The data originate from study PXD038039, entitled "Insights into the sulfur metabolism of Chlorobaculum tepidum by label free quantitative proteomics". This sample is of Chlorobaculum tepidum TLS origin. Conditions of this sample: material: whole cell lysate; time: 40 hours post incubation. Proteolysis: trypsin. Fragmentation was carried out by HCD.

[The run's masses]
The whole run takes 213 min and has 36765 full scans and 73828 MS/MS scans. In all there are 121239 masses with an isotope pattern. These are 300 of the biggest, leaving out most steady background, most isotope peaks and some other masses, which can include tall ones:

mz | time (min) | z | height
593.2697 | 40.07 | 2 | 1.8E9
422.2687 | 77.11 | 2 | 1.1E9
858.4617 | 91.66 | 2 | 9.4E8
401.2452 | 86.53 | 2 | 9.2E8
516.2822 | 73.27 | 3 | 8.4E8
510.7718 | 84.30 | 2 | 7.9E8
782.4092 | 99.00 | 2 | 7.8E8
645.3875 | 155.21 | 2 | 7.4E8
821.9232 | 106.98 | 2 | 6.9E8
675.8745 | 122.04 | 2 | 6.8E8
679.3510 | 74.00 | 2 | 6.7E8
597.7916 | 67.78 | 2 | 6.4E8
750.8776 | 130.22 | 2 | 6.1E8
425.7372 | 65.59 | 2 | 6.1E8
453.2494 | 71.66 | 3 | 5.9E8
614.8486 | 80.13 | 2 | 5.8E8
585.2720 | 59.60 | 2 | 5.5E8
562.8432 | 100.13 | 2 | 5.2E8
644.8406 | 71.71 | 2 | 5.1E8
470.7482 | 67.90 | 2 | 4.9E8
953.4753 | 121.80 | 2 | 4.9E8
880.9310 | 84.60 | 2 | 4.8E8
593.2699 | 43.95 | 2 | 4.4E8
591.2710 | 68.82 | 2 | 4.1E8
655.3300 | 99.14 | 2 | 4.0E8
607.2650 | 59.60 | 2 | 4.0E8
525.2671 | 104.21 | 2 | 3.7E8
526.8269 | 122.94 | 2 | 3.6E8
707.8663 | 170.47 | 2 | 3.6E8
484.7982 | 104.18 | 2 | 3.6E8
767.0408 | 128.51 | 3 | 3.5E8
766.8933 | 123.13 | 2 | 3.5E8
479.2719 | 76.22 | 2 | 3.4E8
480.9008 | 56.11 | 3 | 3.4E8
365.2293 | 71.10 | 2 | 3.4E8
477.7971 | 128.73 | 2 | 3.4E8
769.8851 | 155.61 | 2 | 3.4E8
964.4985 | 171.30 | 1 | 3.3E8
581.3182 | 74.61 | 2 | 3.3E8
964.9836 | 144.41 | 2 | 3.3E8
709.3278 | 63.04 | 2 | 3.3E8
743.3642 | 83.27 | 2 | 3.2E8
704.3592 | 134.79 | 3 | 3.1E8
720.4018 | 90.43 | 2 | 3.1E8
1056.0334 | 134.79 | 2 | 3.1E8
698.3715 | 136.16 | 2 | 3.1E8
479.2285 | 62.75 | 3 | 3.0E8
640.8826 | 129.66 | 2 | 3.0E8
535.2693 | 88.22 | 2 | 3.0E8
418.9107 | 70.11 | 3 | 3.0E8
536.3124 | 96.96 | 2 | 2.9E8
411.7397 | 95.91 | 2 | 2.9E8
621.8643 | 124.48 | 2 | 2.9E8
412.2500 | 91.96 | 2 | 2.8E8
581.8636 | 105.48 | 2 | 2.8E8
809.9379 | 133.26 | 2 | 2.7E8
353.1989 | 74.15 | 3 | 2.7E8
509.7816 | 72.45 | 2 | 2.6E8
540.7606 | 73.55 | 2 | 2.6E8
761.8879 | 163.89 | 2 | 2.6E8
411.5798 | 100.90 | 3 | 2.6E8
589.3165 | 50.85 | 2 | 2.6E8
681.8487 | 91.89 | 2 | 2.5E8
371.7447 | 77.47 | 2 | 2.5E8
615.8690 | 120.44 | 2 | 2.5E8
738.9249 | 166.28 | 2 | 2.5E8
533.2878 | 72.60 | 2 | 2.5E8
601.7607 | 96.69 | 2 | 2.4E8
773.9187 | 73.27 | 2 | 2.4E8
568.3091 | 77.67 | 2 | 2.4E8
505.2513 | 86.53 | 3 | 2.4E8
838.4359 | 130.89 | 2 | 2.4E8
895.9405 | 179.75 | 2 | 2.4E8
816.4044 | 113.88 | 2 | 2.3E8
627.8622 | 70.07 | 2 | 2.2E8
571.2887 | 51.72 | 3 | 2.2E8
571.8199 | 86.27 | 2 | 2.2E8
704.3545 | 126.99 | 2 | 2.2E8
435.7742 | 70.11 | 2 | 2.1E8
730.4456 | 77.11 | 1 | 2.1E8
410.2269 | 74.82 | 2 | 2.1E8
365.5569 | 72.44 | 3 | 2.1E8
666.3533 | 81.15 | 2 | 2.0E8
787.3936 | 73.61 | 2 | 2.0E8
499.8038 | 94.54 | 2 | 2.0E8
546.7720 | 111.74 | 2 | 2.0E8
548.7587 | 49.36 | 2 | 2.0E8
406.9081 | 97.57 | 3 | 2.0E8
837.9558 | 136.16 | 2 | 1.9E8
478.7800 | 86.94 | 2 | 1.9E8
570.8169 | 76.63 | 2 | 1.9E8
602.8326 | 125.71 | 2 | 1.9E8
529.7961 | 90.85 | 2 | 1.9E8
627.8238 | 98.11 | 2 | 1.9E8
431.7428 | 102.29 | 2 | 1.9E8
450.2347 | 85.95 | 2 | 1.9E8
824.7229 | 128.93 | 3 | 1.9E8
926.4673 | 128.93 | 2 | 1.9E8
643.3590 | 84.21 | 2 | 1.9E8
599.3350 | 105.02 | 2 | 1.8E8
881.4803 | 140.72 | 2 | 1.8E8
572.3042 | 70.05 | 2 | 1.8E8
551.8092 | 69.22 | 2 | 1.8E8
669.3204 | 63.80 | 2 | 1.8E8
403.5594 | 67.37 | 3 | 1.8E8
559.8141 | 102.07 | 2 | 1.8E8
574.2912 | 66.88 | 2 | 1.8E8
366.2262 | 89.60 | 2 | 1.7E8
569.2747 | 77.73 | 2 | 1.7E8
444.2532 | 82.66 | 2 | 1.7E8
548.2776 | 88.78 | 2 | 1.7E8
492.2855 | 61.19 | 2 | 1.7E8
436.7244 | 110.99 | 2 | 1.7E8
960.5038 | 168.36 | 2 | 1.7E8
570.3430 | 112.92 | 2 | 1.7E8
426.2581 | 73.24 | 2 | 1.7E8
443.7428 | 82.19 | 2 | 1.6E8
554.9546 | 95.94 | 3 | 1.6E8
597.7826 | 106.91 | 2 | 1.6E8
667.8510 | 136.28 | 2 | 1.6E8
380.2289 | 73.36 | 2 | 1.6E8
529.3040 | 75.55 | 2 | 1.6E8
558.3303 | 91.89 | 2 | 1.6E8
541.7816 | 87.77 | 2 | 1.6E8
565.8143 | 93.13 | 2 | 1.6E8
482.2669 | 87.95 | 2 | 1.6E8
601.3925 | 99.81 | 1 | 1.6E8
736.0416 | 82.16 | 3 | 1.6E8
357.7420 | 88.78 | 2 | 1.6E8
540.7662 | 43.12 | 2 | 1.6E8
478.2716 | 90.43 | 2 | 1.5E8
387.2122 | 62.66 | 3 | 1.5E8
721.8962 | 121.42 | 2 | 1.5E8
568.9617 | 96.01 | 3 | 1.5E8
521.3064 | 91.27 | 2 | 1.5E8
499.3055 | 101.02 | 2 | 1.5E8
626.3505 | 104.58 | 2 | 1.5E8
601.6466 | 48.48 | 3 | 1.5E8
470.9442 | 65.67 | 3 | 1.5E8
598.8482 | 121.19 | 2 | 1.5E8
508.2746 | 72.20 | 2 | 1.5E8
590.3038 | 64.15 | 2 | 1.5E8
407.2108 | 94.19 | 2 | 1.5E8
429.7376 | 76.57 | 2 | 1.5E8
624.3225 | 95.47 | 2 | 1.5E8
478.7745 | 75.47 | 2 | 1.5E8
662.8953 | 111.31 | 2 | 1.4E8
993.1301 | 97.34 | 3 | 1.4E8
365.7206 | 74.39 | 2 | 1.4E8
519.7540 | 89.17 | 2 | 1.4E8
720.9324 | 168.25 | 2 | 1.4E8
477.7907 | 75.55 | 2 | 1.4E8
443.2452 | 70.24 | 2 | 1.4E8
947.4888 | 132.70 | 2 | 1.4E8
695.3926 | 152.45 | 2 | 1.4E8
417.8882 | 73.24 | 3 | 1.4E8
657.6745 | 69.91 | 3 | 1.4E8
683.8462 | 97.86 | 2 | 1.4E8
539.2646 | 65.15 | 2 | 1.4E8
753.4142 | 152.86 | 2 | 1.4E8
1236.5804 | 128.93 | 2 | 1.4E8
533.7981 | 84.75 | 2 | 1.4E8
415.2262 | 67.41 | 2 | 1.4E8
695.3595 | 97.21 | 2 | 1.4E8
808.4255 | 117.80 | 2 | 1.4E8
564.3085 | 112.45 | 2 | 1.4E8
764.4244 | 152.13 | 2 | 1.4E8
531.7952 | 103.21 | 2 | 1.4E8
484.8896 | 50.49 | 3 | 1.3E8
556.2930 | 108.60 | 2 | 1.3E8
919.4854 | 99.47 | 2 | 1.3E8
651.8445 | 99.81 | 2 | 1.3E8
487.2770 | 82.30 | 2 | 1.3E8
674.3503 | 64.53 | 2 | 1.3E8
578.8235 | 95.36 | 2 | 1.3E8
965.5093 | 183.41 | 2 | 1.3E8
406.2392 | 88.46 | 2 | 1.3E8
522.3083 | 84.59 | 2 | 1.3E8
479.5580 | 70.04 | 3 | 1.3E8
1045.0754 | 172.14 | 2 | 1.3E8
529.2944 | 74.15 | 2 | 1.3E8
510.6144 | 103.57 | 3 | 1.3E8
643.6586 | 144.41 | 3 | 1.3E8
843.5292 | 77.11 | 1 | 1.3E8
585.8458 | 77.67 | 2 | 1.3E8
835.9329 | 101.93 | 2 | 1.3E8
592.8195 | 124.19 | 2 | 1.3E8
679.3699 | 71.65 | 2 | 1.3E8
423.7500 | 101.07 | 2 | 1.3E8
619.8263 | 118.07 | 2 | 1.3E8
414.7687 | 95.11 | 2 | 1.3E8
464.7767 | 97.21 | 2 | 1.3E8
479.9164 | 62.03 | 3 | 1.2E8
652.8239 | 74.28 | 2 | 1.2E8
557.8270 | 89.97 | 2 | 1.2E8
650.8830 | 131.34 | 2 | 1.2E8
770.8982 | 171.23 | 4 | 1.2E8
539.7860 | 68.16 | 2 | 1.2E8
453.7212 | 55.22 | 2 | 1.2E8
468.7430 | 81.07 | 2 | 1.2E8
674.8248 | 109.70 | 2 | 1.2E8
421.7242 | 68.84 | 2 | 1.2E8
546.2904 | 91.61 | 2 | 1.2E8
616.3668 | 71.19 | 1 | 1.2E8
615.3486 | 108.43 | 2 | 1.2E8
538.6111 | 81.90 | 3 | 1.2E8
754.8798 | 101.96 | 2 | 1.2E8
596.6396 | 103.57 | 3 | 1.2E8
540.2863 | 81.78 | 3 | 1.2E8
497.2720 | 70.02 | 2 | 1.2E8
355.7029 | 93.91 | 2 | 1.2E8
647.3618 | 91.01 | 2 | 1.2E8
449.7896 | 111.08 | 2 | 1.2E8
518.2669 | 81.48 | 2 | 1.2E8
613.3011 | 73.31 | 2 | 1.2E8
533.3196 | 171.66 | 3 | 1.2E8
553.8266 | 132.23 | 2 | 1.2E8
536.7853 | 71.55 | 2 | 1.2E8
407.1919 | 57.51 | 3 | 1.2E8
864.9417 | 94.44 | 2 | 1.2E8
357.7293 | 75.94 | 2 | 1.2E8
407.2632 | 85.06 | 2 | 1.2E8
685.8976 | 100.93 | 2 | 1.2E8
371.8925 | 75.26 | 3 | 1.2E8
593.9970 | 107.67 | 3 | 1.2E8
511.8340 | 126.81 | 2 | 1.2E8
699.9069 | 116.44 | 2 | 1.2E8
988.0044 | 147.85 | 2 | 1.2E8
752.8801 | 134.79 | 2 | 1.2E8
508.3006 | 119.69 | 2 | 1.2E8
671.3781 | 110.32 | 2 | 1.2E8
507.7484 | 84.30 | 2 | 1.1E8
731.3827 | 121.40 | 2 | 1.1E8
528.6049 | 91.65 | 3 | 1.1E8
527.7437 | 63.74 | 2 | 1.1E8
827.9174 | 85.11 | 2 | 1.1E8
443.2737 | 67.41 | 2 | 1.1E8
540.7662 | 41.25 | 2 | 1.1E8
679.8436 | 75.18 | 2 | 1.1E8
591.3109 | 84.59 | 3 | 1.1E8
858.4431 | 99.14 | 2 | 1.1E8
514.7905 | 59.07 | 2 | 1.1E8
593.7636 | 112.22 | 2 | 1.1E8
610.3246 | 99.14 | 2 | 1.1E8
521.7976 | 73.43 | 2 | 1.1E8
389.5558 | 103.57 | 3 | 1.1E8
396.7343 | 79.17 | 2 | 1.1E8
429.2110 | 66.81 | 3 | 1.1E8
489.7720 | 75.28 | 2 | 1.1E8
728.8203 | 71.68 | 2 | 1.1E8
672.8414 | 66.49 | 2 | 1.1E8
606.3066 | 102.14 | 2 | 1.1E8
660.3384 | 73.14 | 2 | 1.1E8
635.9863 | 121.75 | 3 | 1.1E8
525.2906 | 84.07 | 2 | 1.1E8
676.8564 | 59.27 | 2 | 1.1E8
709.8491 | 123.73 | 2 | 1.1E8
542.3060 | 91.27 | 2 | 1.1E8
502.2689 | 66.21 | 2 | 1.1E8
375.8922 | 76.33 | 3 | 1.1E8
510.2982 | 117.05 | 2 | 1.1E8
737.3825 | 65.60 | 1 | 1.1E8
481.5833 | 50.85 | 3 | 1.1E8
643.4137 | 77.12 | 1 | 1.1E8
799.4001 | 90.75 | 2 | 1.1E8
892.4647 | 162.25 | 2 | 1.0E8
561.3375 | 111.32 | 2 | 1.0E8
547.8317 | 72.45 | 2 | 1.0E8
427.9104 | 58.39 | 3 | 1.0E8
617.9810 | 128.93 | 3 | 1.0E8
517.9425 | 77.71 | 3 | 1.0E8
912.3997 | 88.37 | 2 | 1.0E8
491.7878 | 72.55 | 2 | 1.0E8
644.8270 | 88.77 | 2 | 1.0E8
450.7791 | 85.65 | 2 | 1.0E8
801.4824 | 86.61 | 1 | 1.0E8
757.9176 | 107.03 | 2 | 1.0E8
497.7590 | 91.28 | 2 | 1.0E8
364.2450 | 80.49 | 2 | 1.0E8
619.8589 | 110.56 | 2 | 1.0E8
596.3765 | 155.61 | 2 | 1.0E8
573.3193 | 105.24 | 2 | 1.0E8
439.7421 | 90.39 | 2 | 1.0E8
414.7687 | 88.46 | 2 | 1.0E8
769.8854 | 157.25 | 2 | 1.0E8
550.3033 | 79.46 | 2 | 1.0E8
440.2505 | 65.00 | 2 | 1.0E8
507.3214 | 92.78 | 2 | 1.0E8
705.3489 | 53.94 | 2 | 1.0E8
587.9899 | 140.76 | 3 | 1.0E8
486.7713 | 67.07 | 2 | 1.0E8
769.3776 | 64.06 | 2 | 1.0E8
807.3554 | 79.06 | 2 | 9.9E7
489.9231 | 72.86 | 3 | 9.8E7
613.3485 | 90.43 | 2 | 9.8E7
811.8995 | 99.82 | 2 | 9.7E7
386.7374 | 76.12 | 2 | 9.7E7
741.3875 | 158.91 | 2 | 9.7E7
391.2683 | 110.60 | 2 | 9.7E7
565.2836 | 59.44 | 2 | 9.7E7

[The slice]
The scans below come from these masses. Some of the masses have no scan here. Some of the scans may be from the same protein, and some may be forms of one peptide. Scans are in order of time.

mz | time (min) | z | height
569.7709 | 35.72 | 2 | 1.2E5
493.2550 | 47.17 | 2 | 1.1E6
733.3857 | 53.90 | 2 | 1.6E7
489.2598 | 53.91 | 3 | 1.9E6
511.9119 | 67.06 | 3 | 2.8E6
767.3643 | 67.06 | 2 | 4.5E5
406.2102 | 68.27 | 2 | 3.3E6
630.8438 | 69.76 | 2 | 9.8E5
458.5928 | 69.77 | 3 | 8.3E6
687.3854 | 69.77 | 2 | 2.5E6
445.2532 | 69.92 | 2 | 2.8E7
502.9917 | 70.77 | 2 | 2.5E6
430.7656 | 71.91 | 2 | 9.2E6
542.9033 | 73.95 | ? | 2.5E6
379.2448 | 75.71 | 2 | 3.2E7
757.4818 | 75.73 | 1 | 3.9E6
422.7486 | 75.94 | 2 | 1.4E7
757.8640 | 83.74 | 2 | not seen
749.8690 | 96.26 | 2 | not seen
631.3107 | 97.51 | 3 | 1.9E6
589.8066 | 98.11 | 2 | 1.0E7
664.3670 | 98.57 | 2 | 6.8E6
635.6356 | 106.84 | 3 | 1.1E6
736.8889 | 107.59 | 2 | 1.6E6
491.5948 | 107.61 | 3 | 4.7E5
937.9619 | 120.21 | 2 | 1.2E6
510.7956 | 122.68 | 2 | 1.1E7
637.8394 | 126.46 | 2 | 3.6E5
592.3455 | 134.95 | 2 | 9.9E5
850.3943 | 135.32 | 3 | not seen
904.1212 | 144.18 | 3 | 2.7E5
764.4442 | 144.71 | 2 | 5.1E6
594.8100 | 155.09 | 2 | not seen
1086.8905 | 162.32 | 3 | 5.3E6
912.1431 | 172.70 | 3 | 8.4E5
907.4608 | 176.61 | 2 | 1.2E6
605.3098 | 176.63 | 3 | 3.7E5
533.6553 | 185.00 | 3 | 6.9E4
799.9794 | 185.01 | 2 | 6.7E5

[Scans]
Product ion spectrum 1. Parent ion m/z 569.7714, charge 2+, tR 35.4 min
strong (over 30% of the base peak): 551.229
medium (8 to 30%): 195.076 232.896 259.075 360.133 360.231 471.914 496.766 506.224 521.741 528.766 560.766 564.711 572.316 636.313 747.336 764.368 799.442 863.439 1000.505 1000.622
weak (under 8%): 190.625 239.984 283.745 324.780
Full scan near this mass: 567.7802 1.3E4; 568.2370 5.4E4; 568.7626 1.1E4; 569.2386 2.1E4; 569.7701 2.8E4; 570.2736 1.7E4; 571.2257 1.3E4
Top candidate: QM(ox)VQGVM(ox)ASR (90%)
Interpreted peaks: {"y6+": 636.313, "y7+": 764.368, "y8+": 863.439, "y6-CH4SO+": 572.316, "y7-NH3+": 747.336, "y8-CH4SO+": 799.442, "b2-NH3+": 259.075, "precursor-H2O++": 560.766}

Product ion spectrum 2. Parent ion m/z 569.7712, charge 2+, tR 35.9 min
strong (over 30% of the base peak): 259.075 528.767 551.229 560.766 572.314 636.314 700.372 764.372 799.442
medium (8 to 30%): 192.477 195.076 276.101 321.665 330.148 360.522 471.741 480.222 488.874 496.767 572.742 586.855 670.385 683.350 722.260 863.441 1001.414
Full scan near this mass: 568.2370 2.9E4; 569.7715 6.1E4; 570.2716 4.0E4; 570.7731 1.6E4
The same precursor as scan 1. The peaks in common include that scan's y6+, y7+ and y8+.
Top candidate: QM(ox)VQGVM(ox)ASR (90%)
Interpreted peaks: {"y4+": 480.222, "y6+": 636.314, "y7+": 764.372, "y8+": 863.441, "b2+": 276.101, "y6-CH4SO+": 572.314, "y7-CH4SO+": 700.372, "y8-CH4SO+": 799.442, "b2-NH3+": 259.075, "precursor-H2O++": 560.766}

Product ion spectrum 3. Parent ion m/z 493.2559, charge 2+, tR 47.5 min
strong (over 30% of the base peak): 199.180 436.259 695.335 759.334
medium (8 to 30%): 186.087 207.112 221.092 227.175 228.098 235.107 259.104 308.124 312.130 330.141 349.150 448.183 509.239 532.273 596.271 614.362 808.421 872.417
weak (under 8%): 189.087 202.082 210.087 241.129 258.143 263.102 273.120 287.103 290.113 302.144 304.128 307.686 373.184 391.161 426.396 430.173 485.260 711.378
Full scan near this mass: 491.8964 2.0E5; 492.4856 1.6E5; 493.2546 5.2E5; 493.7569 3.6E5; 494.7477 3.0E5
Top candidate: ILYSSM(ox)QK (99%)
Interpreted peaks: {"y4+": 509.239, "y5+": 596.271, "y6+": 759.334, "y7+": 872.417, "b2+": 227.175, "y2-NH3+": 258.143, "y5-CH4SO+": 532.273, "y6-CH4SO+": 695.335, "y7-CH4SO+": 808.421, "a2+": 199.180}

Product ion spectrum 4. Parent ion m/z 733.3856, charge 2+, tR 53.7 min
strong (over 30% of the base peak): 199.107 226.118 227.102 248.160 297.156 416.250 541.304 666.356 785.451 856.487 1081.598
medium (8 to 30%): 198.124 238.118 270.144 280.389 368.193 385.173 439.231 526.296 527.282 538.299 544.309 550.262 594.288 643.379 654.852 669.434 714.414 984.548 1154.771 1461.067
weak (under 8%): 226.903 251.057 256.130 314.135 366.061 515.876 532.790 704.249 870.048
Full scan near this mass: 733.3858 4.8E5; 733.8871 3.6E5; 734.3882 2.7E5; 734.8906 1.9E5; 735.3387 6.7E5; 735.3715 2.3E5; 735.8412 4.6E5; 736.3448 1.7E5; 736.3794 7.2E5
Top candidate: ASPEPQAAAVQPATK (99%)
Interpreted peaks: {"y2+": 248.160, "y4+": 416.250, "y5+": 544.309, "y6+": 643.379, "y7+": 714.414, "y8+": 785.451, "y9+": 856.487, "y10+": 984.548, "y11+": 1081.598, "y11++": 541.304, "b3+": 256.130, "b4+": 385.173, "y5-H2O+": 526.296, "y5-NH3+": 527.282, "y11-NH3++": 532.790, "b3-H2O+": 238.118, "int(PQ-CO)": 198.124, "int(PE-CO)": 199.107, "int(PQ)": 226.118, "int(PE)": 227.102, "int(PAT)": 270.144, "int(PQA)": 297.156, "int(SPE)": 314.135, "int(PQAA)": 368.193, "int(PQAAA)": 439.231, "int(PQAAAV)": 538.299, "int(PEPQAA)": 594.288}

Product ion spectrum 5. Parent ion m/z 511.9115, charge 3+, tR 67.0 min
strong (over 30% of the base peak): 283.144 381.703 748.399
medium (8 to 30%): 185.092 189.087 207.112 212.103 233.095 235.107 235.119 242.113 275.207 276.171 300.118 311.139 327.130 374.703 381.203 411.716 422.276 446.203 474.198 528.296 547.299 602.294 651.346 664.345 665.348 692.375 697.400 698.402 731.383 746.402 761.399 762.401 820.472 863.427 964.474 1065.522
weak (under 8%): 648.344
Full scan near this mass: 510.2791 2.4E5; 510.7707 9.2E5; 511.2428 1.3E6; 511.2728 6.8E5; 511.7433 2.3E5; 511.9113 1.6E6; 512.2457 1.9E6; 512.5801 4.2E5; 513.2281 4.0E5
Top candidate: FYASTTDPNDFKK (99%)
Interpreted peaks: {"y2+": 275.207, "y3+": 422.276, "y5+": 651.346, "y6+": 748.399, "y6++": 374.703, "y7+": 863.427, "y8+": 964.474, "y9+": 1065.522, "b2+": 311.139, "a2+": 283.144, "int(ST)": 189.087, "int(YA-CO)": 207.112, "int(PN)": 212.103, "int(YA)": 235.107, "int(FK)": 276.171, "int(DPN)": 327.130, "int(PNDF)": 474.198, "int(PNDFK)": 602.294}

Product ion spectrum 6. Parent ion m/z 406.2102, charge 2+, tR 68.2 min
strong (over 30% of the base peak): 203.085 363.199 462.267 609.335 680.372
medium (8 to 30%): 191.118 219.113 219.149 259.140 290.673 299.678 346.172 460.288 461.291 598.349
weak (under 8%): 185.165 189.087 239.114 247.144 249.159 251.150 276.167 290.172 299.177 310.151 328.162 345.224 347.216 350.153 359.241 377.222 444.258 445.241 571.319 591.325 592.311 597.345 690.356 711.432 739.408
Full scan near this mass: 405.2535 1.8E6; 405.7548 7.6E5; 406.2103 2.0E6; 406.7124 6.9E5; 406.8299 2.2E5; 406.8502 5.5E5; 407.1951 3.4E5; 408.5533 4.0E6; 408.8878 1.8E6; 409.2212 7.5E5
Top candidate: MAFVSTR (99%)
Interpreted peaks: {"y2+": 276.167, "y3+": 363.199, "y4+": 462.267, "y5+": 609.335, "y6+": 680.372, "b2+": 203.085, "b3+": 350.153, "y2-NH3+": 259.140, "y3-NH3+": 346.172, "y4-H2O+": 444.258, "y4-NH3+": 445.241, "y5-H2O+": 591.325, "y5-NH3+": 592.311, "int(ST)": 189.087, "int(AF-CO)": 191.118, "int(AF)": 219.113, "int(FV-CO)": 219.149, "int(FV)": 247.144}

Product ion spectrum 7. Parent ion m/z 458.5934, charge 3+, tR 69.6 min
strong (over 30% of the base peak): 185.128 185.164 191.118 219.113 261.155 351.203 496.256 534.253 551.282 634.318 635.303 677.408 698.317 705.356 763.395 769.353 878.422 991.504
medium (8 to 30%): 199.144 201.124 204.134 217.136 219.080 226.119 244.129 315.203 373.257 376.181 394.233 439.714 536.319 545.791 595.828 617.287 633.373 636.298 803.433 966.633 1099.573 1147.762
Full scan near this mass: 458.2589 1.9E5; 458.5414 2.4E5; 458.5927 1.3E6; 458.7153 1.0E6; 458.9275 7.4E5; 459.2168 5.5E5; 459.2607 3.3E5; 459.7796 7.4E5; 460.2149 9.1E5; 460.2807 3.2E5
Top candidate: IAVVLDKTSADGGK (99%)
Interpreted peaks: {"y2+": 204.134, "y3+": 261.155, "y4+": 376.181, "y6+": 534.253, "y7+": 635.303, "y8+": 763.395, "y9+": 878.422, "y9++": 439.714, "y10+": 991.504, "y10++": 496.256, "y11++": 545.791, "b2+": 185.128, "y3-NH3+": 244.129, "y7-H2O+": 617.287}
Probable second peptide in the scan: FAM(ox)AEGFK, charge 2, m/z 458.72; its peaks: b2+ 219.113, y3+ 351.203, y5+ 551.282, y6+ 698.317, y7+ 769.353

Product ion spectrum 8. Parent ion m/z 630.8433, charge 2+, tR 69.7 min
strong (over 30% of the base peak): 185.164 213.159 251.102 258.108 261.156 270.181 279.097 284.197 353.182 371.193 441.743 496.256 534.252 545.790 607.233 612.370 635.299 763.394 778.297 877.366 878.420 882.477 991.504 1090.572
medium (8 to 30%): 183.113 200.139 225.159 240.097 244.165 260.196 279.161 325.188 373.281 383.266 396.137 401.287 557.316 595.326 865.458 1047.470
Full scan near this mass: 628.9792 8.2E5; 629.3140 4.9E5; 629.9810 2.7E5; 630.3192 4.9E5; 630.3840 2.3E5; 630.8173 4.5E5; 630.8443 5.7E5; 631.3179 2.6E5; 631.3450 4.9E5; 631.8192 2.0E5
Against scan 7, this peptide measures about 113.09 Da lighter. The two peak together, so the shorter may have broken off the longer in the ion source. The peaks in common include that scan's y3+, y6+, y7+, y8+, y9+, y10+, y10++ and y11++.
Top candidate: AVVLDKTSADGGK (99%)
Interpreted peaks: {"y3+": 261.156, "y6+": 534.252, "y7+": 635.299, "y8+": 763.394, "y9+": 878.420, "y10+": 991.504, "y10++": 496.256, "y11+": 1090.572, "y11++": 545.790, "y12++": 595.326, "b3+": 270.181, "b4+": 383.266}

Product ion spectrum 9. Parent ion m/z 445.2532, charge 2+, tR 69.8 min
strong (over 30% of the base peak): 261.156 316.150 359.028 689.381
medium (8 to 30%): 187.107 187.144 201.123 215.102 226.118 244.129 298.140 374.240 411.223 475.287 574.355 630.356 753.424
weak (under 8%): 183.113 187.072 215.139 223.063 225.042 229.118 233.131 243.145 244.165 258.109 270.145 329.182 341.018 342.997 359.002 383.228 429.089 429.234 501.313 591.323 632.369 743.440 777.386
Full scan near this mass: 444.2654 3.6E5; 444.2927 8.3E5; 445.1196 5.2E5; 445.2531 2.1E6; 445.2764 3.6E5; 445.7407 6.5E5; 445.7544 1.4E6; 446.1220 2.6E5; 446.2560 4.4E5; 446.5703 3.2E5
Top candidate: SLDVTINK (99%)
Interpreted peaks: {"y2+": 261.156, "y3+": 374.240, "y4+": 475.287, "y5+": 574.355, "y6+": 689.381, "b2+": 201.123, "b3+": 316.150, "y2-H2O+": 243.145, "y2-NH3+": 244.129, "b2-H2O+": 183.113, "b3-H2O+": 298.140, "int(DV-CO)": 187.107, "int(TI-CO)": 187.144, "int(DV)": 215.102, "int(TI)": 215.139, "int(LD)": 229.118, "int(TIN)": 329.182, "int(LDVT)": 429.234}

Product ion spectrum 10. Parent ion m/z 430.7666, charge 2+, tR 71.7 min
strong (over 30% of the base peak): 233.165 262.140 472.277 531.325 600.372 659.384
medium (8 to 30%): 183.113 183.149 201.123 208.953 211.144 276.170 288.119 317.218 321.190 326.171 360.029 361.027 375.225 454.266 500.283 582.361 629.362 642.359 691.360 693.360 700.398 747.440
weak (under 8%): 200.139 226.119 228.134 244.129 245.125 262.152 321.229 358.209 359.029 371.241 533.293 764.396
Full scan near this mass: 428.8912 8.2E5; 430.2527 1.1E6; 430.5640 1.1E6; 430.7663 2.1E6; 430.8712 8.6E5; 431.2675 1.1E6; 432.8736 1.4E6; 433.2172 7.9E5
Top candidate: LFKPLDK (99%)
Interpreted peaks: {"y2+": 262.140, "y3+": 375.225, "y4+": 472.277, "y5+": 600.372, "y6+": 747.440, "y2-H2O+": 244.129, "y4-H2O+": 454.266, "b3-H2O+": 371.241, "b5-NH3+": 582.361, "a2+": 233.165, "int(PL-CO)": 183.149, "int(PL)": 211.144, "int(FK)": 276.170, "int(PLD)": 326.171}

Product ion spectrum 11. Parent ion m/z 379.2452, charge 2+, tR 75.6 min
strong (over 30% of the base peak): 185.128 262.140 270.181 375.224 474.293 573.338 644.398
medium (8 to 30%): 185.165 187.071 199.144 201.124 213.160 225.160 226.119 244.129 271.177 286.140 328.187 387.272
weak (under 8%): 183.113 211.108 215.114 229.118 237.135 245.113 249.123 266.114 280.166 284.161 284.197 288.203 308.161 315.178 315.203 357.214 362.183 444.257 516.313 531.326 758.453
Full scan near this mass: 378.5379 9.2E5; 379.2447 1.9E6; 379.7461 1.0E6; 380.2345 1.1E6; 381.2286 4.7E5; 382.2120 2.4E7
Against scan 7, this peptide measures about 616.28 Da lighter. The peaks in common include that scan's b2+. Moved by the same mass: that scan's y9+ to 262.140 (y2+ here), y10+ to 375.224 (y3+ here).
Top candidate: IAVVLDK (99%)
Interpreted peaks: {"y2+": 262.140, "y3+": 375.224, "y4+": 474.293, "y6+": 644.398, "b2+": 185.128, "b3+": 284.197, "y2-H2O+": 244.129, "y2-NH3+": 245.113, "y3-H2O+": 357.214, "int(VL-CO)": 185.165, "int(VV)": 199.144, "int(LD-CO)": 201.124, "int(VL)": 213.160, "int(LD)": 229.118, "int(AVV)": 270.181, "int(VLD)": 328.187}

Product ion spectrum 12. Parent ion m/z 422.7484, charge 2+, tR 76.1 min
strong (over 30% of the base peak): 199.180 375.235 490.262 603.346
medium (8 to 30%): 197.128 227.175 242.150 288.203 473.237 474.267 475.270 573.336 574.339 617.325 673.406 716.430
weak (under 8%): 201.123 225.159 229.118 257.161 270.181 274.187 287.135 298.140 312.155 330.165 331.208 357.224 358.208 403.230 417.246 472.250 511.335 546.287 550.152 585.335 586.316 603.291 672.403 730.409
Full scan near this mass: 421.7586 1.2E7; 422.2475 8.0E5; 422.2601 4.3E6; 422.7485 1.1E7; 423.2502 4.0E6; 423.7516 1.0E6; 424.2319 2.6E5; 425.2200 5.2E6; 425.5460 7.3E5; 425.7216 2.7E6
Top candidate: GALIDTVR (99%)
Interpreted peaks: {"y2+": 274.187, "y3+": 375.235, "y4+": 490.262, "y5+": 603.346, "y6+": 716.430, "b3+": 242.150, "y2-NH3+": 257.161, "y3-H2O+": 357.224, "y3-NH3+": 358.208, "y4-H2O+": 472.250, "y4-NH3+": 473.237, "y5-H2O+": 585.335, "y5-NH3+": 586.316, "int(LI-CO)": 199.180, "int(TV)": 201.123, "int(LI)": 227.175, "int(ID)": 229.118, "int(IDT-H2O)": 312.155, "int(IDT)": 330.165}
Probable second peptide in the scan: GIVVAVER, charge 2, m/z 421.76; its peaks: b3+ 270.181, y3+ 403.230, y4+ 474.267, y5+ 573.336, y6+ 672.403

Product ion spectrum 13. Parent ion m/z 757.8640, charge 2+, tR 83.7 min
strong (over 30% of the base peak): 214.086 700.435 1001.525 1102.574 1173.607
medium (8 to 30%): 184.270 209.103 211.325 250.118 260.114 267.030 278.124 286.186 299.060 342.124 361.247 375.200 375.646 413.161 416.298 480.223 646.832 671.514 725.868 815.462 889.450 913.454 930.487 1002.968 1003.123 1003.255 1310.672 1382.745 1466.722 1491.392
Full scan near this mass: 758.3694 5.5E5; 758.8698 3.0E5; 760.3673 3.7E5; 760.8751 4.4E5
Top candidate: GM(ox)HATADDLLVAER (99%)
Interpreted peaks: {"y3+": 375.200, "y6+": 700.435, "y7+": 815.462, "y8+": 930.487, "y9+": 1001.525, "y10+": 1102.574, "y11+": 1173.607, "y12+": 1310.672, "b3+": 342.124, "b4+": 413.161, "y8-NH3+": 913.454, "y12-H2O++": 646.832, "b3-CH4SO+": 278.124, "precursor-CH4SO++": 725.868, "int(HA)": 209.103}

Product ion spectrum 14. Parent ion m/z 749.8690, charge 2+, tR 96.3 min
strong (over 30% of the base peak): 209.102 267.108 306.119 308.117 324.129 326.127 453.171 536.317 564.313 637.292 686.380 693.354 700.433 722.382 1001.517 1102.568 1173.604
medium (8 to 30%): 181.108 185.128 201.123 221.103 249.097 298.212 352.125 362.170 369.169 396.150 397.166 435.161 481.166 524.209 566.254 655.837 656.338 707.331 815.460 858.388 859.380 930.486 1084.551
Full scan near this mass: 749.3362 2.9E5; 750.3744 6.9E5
Compared with scan 13, this peptide measures about 15.99 Da lighter. Recurring here: scan 13's y6+, y7+, y8+, y9+, y10+ and y11+. Moved by the same mass: that scan's b3+ to 326.127, b4+ to 397.166.
Top candidate: GMHATADDLLVAER (99%)
Interpreted peaks: {"y6+": 700.433, "y7+": 815.460, "y8+": 930.486, "y9+": 1001.517, "y10+": 1102.568, "y11+": 1173.604, "y12++": 655.837, "b3+": 326.127, "b4+": 397.166, "y10-H2O+": 1084.551, "b3-H2O+": 308.117, "a4+": 369.169, "y12++ M+1": 656.338}

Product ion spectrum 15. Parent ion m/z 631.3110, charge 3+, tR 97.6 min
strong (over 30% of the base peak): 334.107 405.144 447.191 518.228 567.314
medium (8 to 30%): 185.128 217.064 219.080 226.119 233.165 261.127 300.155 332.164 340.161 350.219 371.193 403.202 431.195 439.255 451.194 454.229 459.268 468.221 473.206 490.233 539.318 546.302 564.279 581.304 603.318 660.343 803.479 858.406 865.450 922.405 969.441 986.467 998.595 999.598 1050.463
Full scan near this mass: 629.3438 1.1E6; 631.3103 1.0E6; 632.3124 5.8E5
Top candidate: QGGPQIFIQDM(ox)NSGQVR picked at isotope +1 (99%)
Interpreted peaks: {"y4+": 459.268, "y5+": 546.302, "y6+": 660.343, "y8+": 922.405, "y9+": 1050.463, "b4+": 340.161, "b5+": 468.221, "b6+": 581.304, "y8-CH4SO+": 858.406, "y9-CH4SO+": 986.467, "b5-NH3+": 451.194, "b6-NH3+": 564.279}

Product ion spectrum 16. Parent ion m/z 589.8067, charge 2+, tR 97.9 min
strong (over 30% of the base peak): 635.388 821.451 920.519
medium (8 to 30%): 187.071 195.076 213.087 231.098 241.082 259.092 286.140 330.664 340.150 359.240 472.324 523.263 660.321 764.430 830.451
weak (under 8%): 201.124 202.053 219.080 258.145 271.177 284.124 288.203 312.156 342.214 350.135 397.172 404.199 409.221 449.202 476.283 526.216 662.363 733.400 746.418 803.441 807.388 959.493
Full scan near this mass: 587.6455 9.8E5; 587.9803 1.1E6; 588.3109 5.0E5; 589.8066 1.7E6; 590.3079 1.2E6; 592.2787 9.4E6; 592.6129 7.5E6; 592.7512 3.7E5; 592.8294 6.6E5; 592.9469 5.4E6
Top candidate: EEVGEYIAIR (99%)
Interpreted peaks: {"y2+": 288.203, "y3+": 359.240, "y4+": 472.324, "y5+": 635.388, "y6+": 764.430, "y7+": 821.451, "y8+": 920.519, "b2+": 259.092, "y2-NH3+": 271.177, "y3-NH3+": 342.214, "y6-H2O+": 746.418, "y7-H2O+": 803.441, "b2-H2O+": 241.082, "b3-H2O+": 340.150, "b4-H2O+": 397.172, "b5-H2O+": 526.216, "a2+": 231.098, "int(GE)": 187.071, "int(EVG)": 286.140, "int(GEY)": 350.135, "int(VGEY)": 449.202}

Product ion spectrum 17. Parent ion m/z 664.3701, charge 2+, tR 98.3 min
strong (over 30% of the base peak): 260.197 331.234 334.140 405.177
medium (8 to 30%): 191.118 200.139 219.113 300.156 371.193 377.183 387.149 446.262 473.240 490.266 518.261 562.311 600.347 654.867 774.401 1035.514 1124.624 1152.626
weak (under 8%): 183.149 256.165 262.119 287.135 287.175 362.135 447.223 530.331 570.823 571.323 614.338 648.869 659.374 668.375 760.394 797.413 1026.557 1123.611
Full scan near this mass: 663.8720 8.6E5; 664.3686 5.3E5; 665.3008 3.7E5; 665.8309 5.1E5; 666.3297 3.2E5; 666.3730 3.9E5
Top candidate: VSPLRDEILER picked at isotope +1 (90%)
Interpreted peaks: {"y4+": 530.331, "y5+": 659.374, "y6+": 774.401, "y9++": 570.823, "y10++": 614.338, "b6+": 668.375, "b7+": 797.413, "b10+": 1152.626, "y2-NH3+": 287.135, "y8-NH3+": 1026.557, "y9-NH3+": 1123.611, "y9-NH3++": 562.311, "a3+": 256.165, "precursor-H2O++": 654.867, "y9++ M+1": 571.323, "y9-NH3+ M+1": 1124.624}

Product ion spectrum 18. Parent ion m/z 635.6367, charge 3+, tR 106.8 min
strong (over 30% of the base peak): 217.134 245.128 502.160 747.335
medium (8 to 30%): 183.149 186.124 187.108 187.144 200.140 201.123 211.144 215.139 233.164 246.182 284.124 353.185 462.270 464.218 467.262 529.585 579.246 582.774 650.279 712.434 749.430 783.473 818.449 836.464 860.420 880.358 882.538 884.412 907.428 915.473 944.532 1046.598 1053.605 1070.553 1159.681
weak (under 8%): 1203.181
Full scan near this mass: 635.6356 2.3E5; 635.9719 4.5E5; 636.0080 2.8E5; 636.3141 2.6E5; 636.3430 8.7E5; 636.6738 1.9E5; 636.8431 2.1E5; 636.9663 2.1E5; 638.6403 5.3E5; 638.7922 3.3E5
Top candidate: no confident match

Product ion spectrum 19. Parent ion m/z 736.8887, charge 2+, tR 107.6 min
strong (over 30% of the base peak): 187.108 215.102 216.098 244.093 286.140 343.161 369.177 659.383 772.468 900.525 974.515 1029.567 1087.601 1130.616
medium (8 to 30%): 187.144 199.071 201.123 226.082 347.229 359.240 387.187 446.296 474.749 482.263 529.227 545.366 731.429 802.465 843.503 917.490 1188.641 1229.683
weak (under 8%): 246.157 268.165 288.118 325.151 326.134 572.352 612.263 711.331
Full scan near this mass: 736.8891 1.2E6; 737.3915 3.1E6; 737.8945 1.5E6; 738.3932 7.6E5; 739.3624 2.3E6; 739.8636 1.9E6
Top candidate: NEVTEGAISNVLAR (99%)
Interpreted peaks: {"y2+": 246.157, "y3+": 359.240, "y5+": 572.352, "y6+": 659.383, "y7+": 772.468, "y8+": 843.503, "y9+": 900.525, "y10+": 1029.567, "y11+": 1130.616, "y12+": 1229.683, "b2+": 244.093, "b3+": 343.161, "b2-H2O+": 226.082, "b3-H2O+": 325.151, "b3-NH3+": 326.134, "b6-H2O+": 612.263, "a2+": 216.098, "int(VT)": 201.123, "int(TEG)": 288.118}
Probable second peptide in the scan: DVATLGDAGEVVTVK, charge 2, m/z 737.39; its peaks: b2+ 215.102, b3+ 286.140, y3+ 347.229, b4+ 387.187, y4+ 446.296, y5+ 545.366, y7+ 731.429, y8+ 802.465, y9+ 917.490, y10+ 974.515, y11+ 1087.601, y12+ 1188.641

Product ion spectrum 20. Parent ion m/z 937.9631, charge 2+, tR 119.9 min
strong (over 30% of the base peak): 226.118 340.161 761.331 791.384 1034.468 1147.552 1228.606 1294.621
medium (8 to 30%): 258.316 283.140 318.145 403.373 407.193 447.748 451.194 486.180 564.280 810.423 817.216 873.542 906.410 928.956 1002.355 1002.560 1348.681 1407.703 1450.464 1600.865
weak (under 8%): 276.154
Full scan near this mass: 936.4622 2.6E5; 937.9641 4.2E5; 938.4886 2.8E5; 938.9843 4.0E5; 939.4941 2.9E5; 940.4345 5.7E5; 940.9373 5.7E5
Top candidate: QGGPQIFIQDMNSGQVR (90%)
Interpreted peaks: {"y7+": 791.384, "y8+": 906.410, "y9+": 1034.468, "y10+": 1147.552, "y11+": 1294.621, "y12+": 1407.703, "b4+": 340.161, "b5-NH3+": 451.194, "b6-NH3+": 564.280, "precursor-H2O++": 928.956, "int(PQ)": 226.118, "int(GPQ)": 283.140}

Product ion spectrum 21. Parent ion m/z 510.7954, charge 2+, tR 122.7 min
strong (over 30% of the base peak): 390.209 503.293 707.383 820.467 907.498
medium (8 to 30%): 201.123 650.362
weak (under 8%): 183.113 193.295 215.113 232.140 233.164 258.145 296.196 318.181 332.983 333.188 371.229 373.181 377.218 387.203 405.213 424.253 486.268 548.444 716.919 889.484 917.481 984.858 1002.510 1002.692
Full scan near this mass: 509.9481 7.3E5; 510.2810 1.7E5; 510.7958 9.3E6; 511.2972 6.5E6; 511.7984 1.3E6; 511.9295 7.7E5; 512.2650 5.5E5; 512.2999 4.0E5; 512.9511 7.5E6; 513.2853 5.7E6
Top candidate: LSIGFIGTGR (99%)
Interpreted peaks: {"y2+": 232.140, "y3+": 333.188, "y4+": 390.209, "y5+": 503.293, "y6+": 650.362, "y7+": 707.383, "y8+": 820.467, "y9+": 907.498, "b2+": 201.123, "b4+": 371.229, "y2-NH3+": 215.113, "y4-NH3+": 373.181, "y5-NH3+": 486.268, "y9-H2O+": 889.484, "b2-H2O+": 183.113, "b3-H2O+": 296.196, "int(SIG)": 258.145, "int(IGF)": 318.181, "int(SIGF)": 405.213}

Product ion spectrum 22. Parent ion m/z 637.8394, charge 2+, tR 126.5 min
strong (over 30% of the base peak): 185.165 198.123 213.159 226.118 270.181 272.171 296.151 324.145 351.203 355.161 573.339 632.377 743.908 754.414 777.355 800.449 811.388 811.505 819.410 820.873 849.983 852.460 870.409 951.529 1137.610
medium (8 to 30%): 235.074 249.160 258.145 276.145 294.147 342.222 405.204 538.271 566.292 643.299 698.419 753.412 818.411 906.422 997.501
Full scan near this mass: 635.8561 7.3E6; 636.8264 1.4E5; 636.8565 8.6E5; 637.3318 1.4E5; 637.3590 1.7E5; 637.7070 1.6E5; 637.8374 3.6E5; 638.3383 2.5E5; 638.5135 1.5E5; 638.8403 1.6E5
Top candidate: HWVGYPAIGFK (99%)
Interpreted peaks: {"y3+": 351.203, "y6+": 632.377, "y8+": 852.460, "y9+": 951.529, "y10+": 1137.610, "b2+": 324.145, "b5+": 643.299, "b7+": 811.388, "b3-H2O+": 405.204, "a2+": 296.151}

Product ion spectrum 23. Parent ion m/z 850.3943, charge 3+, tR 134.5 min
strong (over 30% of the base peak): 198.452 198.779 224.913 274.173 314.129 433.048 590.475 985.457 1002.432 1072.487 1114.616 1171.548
Top candidate: TAIIEESGM(ox)DAATAVSGSGPAYMFR picked at isotope +1 (60%)
Interpreted peaks: {"y9+": 985.457, "y10+": 1072.487, "y11+": 1171.548, "y20-NH3++": 1002.432}

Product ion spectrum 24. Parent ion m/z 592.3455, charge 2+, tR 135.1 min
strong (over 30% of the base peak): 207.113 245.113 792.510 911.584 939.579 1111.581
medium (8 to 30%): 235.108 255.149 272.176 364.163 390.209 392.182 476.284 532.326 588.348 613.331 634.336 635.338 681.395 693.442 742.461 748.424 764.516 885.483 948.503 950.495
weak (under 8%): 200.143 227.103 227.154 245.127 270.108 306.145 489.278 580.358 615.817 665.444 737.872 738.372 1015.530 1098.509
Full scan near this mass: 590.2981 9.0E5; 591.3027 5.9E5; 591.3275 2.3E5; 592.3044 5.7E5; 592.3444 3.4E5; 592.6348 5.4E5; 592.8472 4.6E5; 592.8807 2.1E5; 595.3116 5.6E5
Top candidate: GVRPVAIVFPE (90%)
Interpreted peaks: {"y2+": 245.113, "y3+": 392.182, "b6+": 580.358, "b7+": 693.442, "b8+": 792.510, "b9+": 939.579, "y2-H2O+": 227.103, "a7+": 665.444, "a8+": 764.516, "a9+": 911.584}

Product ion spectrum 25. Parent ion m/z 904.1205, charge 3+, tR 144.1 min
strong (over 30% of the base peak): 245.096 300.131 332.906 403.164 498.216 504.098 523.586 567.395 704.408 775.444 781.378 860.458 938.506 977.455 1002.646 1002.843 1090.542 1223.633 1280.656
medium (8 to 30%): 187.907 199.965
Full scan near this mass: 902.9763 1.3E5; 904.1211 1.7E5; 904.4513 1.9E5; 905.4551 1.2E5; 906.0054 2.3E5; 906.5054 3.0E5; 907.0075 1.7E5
Top candidate: NGQNGGLNFASIASVGGDIYAGGSVTKR (60%)
Interpreted peaks: {"y7+": 704.408, "y8+": 775.444, "y9+": 938.506, "y12+": 1223.633, "y13+": 1280.656, "b3+": 300.131, "y18-H2O++": 860.458}

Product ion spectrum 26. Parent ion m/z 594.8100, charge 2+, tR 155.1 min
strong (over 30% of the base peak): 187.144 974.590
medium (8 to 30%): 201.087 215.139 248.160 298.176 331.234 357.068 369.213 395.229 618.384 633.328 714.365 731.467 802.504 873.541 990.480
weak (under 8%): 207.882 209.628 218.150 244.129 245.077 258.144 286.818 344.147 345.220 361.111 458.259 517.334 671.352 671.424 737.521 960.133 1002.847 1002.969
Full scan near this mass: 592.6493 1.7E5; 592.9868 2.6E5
Top candidate: no reliable match

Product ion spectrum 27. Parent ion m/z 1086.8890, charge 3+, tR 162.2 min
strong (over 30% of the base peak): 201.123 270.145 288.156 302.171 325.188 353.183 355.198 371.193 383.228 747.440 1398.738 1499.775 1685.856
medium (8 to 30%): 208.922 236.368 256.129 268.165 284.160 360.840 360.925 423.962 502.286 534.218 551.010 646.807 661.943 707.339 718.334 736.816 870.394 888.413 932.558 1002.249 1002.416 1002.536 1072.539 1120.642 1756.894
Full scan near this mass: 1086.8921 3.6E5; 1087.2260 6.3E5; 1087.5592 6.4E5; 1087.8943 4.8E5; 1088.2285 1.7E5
Top candidate: SISLTPAVSPDGTYIAWTDYTSGKPNLYIK (90%)
Interpreted peaks: {"y6+": 747.440, "y8+": 932.558, "y10+": 1120.642, "y12+": 1398.738, "y13+": 1499.775, "y14+": 1685.856, "y15+": 1756.894, "b2+": 201.123, "b3+": 288.156, "b5+": 502.286, "b3-H2O+": 270.145, "b4-H2O+": 383.228, "int(PAV)": 268.165, "int(VSP)": 284.160, "int(SLT)": 302.171, "int(PNL)": 325.188, "int(PAVS)": 355.198, "int(PDGTY)": 534.218}

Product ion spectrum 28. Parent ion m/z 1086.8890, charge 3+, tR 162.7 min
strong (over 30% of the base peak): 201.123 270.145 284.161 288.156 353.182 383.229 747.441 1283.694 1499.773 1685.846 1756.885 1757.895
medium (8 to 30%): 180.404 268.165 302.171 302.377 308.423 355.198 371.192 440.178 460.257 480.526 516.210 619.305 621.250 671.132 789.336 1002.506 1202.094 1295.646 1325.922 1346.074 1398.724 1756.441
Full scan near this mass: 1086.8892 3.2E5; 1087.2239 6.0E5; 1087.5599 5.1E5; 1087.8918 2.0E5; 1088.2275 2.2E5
The same precursor as scan 27. The peaks in common include that scan's b2+, b3+, y6+, y12+, y13+, y14+ and y15+.
Top candidate: SISLTPAVSPDGTYIAWTDYTSGKPNLYIK (90%)
Interpreted peaks: {"y6+": 747.441, "y11+": 1283.694, "y12+": 1398.724, "y13+": 1499.773, "y14+": 1685.846, "y15+": 1756.885, "y21++": 1202.094, "b2+": 201.123, "b3+": 288.156, "b3-H2O+": 270.145, "b4-H2O+": 383.229, "int(PAV)": 268.165, "int(VSP)": 284.161, "int(SLT)": 302.171, "int(PAVS)": 355.198, "y15+ M+1": 1757.895}

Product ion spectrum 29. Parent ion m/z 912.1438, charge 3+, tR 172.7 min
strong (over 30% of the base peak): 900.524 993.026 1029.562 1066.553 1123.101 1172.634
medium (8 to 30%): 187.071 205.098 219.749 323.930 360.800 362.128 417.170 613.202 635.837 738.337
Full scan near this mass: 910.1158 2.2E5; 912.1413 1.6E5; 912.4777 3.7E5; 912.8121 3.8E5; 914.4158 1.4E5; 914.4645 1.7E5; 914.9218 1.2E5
Top candidate: GFGEVLFLNERNEVTEGAISNVLAR (90%)
Interpreted peaks: {"y9+": 900.524, "y10+": 1029.562, "y18++": 993.026, "y19++": 1066.553, "y20++": 1123.101, "y21++": 1172.634, "b2+": 205.098, "int(GE)": 187.071}

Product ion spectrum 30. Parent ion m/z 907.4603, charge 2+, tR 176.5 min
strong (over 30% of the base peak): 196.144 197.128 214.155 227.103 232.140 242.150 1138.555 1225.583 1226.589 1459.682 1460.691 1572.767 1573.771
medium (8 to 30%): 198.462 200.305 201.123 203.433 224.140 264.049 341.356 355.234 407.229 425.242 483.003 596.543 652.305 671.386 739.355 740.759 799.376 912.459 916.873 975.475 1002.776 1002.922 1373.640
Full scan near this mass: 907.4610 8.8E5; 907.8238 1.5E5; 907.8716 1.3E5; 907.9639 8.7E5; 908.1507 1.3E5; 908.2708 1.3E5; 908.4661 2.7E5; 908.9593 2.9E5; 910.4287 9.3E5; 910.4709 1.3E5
Top candidate: QILSFSPELFFASDGR (99%)
Interpreted peaks: {"y2+": 232.140, "y6+": 652.305, "y7+": 799.376, "y8+": 912.459, "y10+": 1138.555, "y11+": 1225.583, "y13+": 1459.682, "y14+": 1572.767, "b2+": 242.150, "b3+": 355.234, "b2-H2O+": 224.140, "b4-NH3+": 425.242, "a2+": 214.155, "int(LS)": 201.123, "int(PE)": 227.103, "y11+ M+1": 1226.589, "y14+ M+1": 1573.771}

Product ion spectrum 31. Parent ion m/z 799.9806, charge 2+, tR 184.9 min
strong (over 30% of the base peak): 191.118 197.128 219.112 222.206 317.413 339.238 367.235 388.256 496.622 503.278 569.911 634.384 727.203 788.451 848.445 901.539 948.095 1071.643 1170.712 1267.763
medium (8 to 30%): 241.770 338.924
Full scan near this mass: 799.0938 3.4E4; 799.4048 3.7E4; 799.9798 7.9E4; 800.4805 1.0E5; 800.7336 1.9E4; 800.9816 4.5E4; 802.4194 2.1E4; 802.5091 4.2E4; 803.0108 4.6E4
Top candidate: FAIPVGLLTALDLQK (99%)
Interpreted peaks: {"y3+": 388.256, "y4+": 503.278, "y7+": 788.451, "y8+": 901.539, "y10+": 1071.643, "y11+": 1170.712, "y12+": 1267.763, "y12++": 634.384, "b2+": 219.112, "a2+": 191.118, "int(PV)": 197.128, "int(IPVG)": 367.235}

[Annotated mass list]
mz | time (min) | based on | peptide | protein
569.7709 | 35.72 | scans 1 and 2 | QM(ox)VQGVM(ox)ASR | nfeD
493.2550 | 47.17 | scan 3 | ILYSSM(ox)QK | CT0636
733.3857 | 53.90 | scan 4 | ASPEPQAAAVQPATK | DsrE/DsrF-like family protein (Q8KDN8)
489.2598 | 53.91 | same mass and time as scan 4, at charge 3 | ASPEPQAAAVQPATK | DsrE/DsrF-like family protein (Q8KDN8)
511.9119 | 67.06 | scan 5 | FYASTTDPNDFKK | AmmeMemoRadiSam system protein B (Q8KCP4)
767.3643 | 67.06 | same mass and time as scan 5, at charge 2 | FYASTTDPNDFKK | AmmeMemoRadiSam system protein B (Q8KCP4)
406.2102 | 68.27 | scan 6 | MAFVSTR | CT0636
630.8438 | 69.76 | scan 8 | AVVLDKTSADGGK | CT0636
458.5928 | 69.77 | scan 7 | IAVVLDKTSADGGK | CT0636
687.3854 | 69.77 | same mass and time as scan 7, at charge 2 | IAVVLDKTSADGGK | CT0636
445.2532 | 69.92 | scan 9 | SLDVTINK | CT0636
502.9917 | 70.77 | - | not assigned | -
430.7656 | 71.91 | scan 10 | LFKPLDK | DsrE/DsrF-like family protein (Q8KDN8)
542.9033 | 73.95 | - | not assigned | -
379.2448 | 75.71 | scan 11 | IAVVLDK | CT0636
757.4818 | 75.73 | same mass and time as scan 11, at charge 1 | IAVVLDK | CT0636
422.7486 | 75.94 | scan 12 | GALIDTVR | proC
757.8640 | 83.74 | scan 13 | GM(ox)HATADDLLVAER | proC
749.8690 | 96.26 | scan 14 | GMHATADDLLVAER | proC
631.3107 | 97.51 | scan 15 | QGGPQIFIQDM(ox)NSGQVR picked at isotope +1 | CT0636
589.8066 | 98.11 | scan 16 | EEVGEYIAIR | CT0636
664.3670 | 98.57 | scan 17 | VSPLRDEILER picked at isotope +1 | AmmeMemoRadiSam system protein B (Q8KCP4)
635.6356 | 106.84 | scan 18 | not assigned | -
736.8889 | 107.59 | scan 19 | NEVTEGAISNVLAR | Para-aminobenzoate synthetase, putative (Q8KBS1)
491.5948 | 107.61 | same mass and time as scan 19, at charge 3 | NEVTEGAISNVLAR | Para-aminobenzoate synthetase, putative (Q8KBS1)
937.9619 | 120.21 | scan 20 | QGGPQIFIQDMNSGQVR | CT0636
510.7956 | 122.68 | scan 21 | LSIGFIGTGR | proC
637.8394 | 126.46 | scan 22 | HWVGYPAIGFK | AmmeMemoRadiSam system protein B (Q8KCP4)
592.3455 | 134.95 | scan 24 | GVRPVAIVFPE | Para-aminobenzoate synthetase, putative (Q8KBS1)
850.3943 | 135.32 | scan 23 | TAIIEESGM(ox)DAATAVSGSGPAYMFR picked at isotope +1 (uncertain) | proC, if the peptide is right
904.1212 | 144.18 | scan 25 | NGQNGGLNFASIASVGGDIYAGGSVTKR (uncertain) | CT0636, if the peptide is right
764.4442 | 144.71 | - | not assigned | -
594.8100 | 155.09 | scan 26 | not assigned | -
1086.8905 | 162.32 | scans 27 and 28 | SISLTPAVSPDGTYIAWTDYTSGKPNLYIK | CT0636
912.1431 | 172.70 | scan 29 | GFGEVLFLNERNEVTEGAISNVLAR | Para-aminobenzoate synthetase, putative (Q8KBS1)
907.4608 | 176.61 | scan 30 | QILSFSPELFFASDGR | Para-aminobenzoate synthetase, putative (Q8KBS1)
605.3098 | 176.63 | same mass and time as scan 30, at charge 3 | QILSFSPELFFASDGR | Para-aminobenzoate synthetase, putative (Q8KBS1)
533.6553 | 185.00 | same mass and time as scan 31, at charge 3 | FAIPVGLLTALDLQK | AmmeMemoRadiSam system protein B (Q8KCP4)
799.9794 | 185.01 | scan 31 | FAIPVGLLTALDLQK | AmmeMemoRadiSam system protein B (Q8KCP4)

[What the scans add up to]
- Scans 3, 6, 7, 8, 9, 11, 15, 16, 20, 27 and 28: 9 peptides of Protein TolB homolog (CT0636, Q8KEQ0). These scans cover residues 28-37, 44-57, 64-71, 203-232, 304-327 and 348-355 of its 434 residues. Scan 25 may belong here too.
- Scans 4 and 10: 2 peptides of DsrE/DsrF-like family protein (CT1007, Q8KDN8). These scans cover residues 28-42 and 93-99 of its 158 residues.
- Scans 5, 17, 22 and 31: 4 peptides of AmmeMemoRadiSam system protein B (CT1369, Q8KCP4). These scans cover residues 142-152, 284-296, 305-319 and 359-369 of its 369 residues.
- Scans 12, 13, 14 and 21: 3 peptides of Pyrroline-5-carboxylate reductase (proC, Q8KG91). These scans cover residues 4-13, 134-147 and 248-255 of its 266 residues. Scan 23 may belong here too.
- Scans 19, 24, 29 and 30: 4 peptides of Para-aminobenzoate synthetase, putative (CT1712, Q8KBS1). These scans cover residues 210-225, 540-564 and 618-628 of its 628 residues.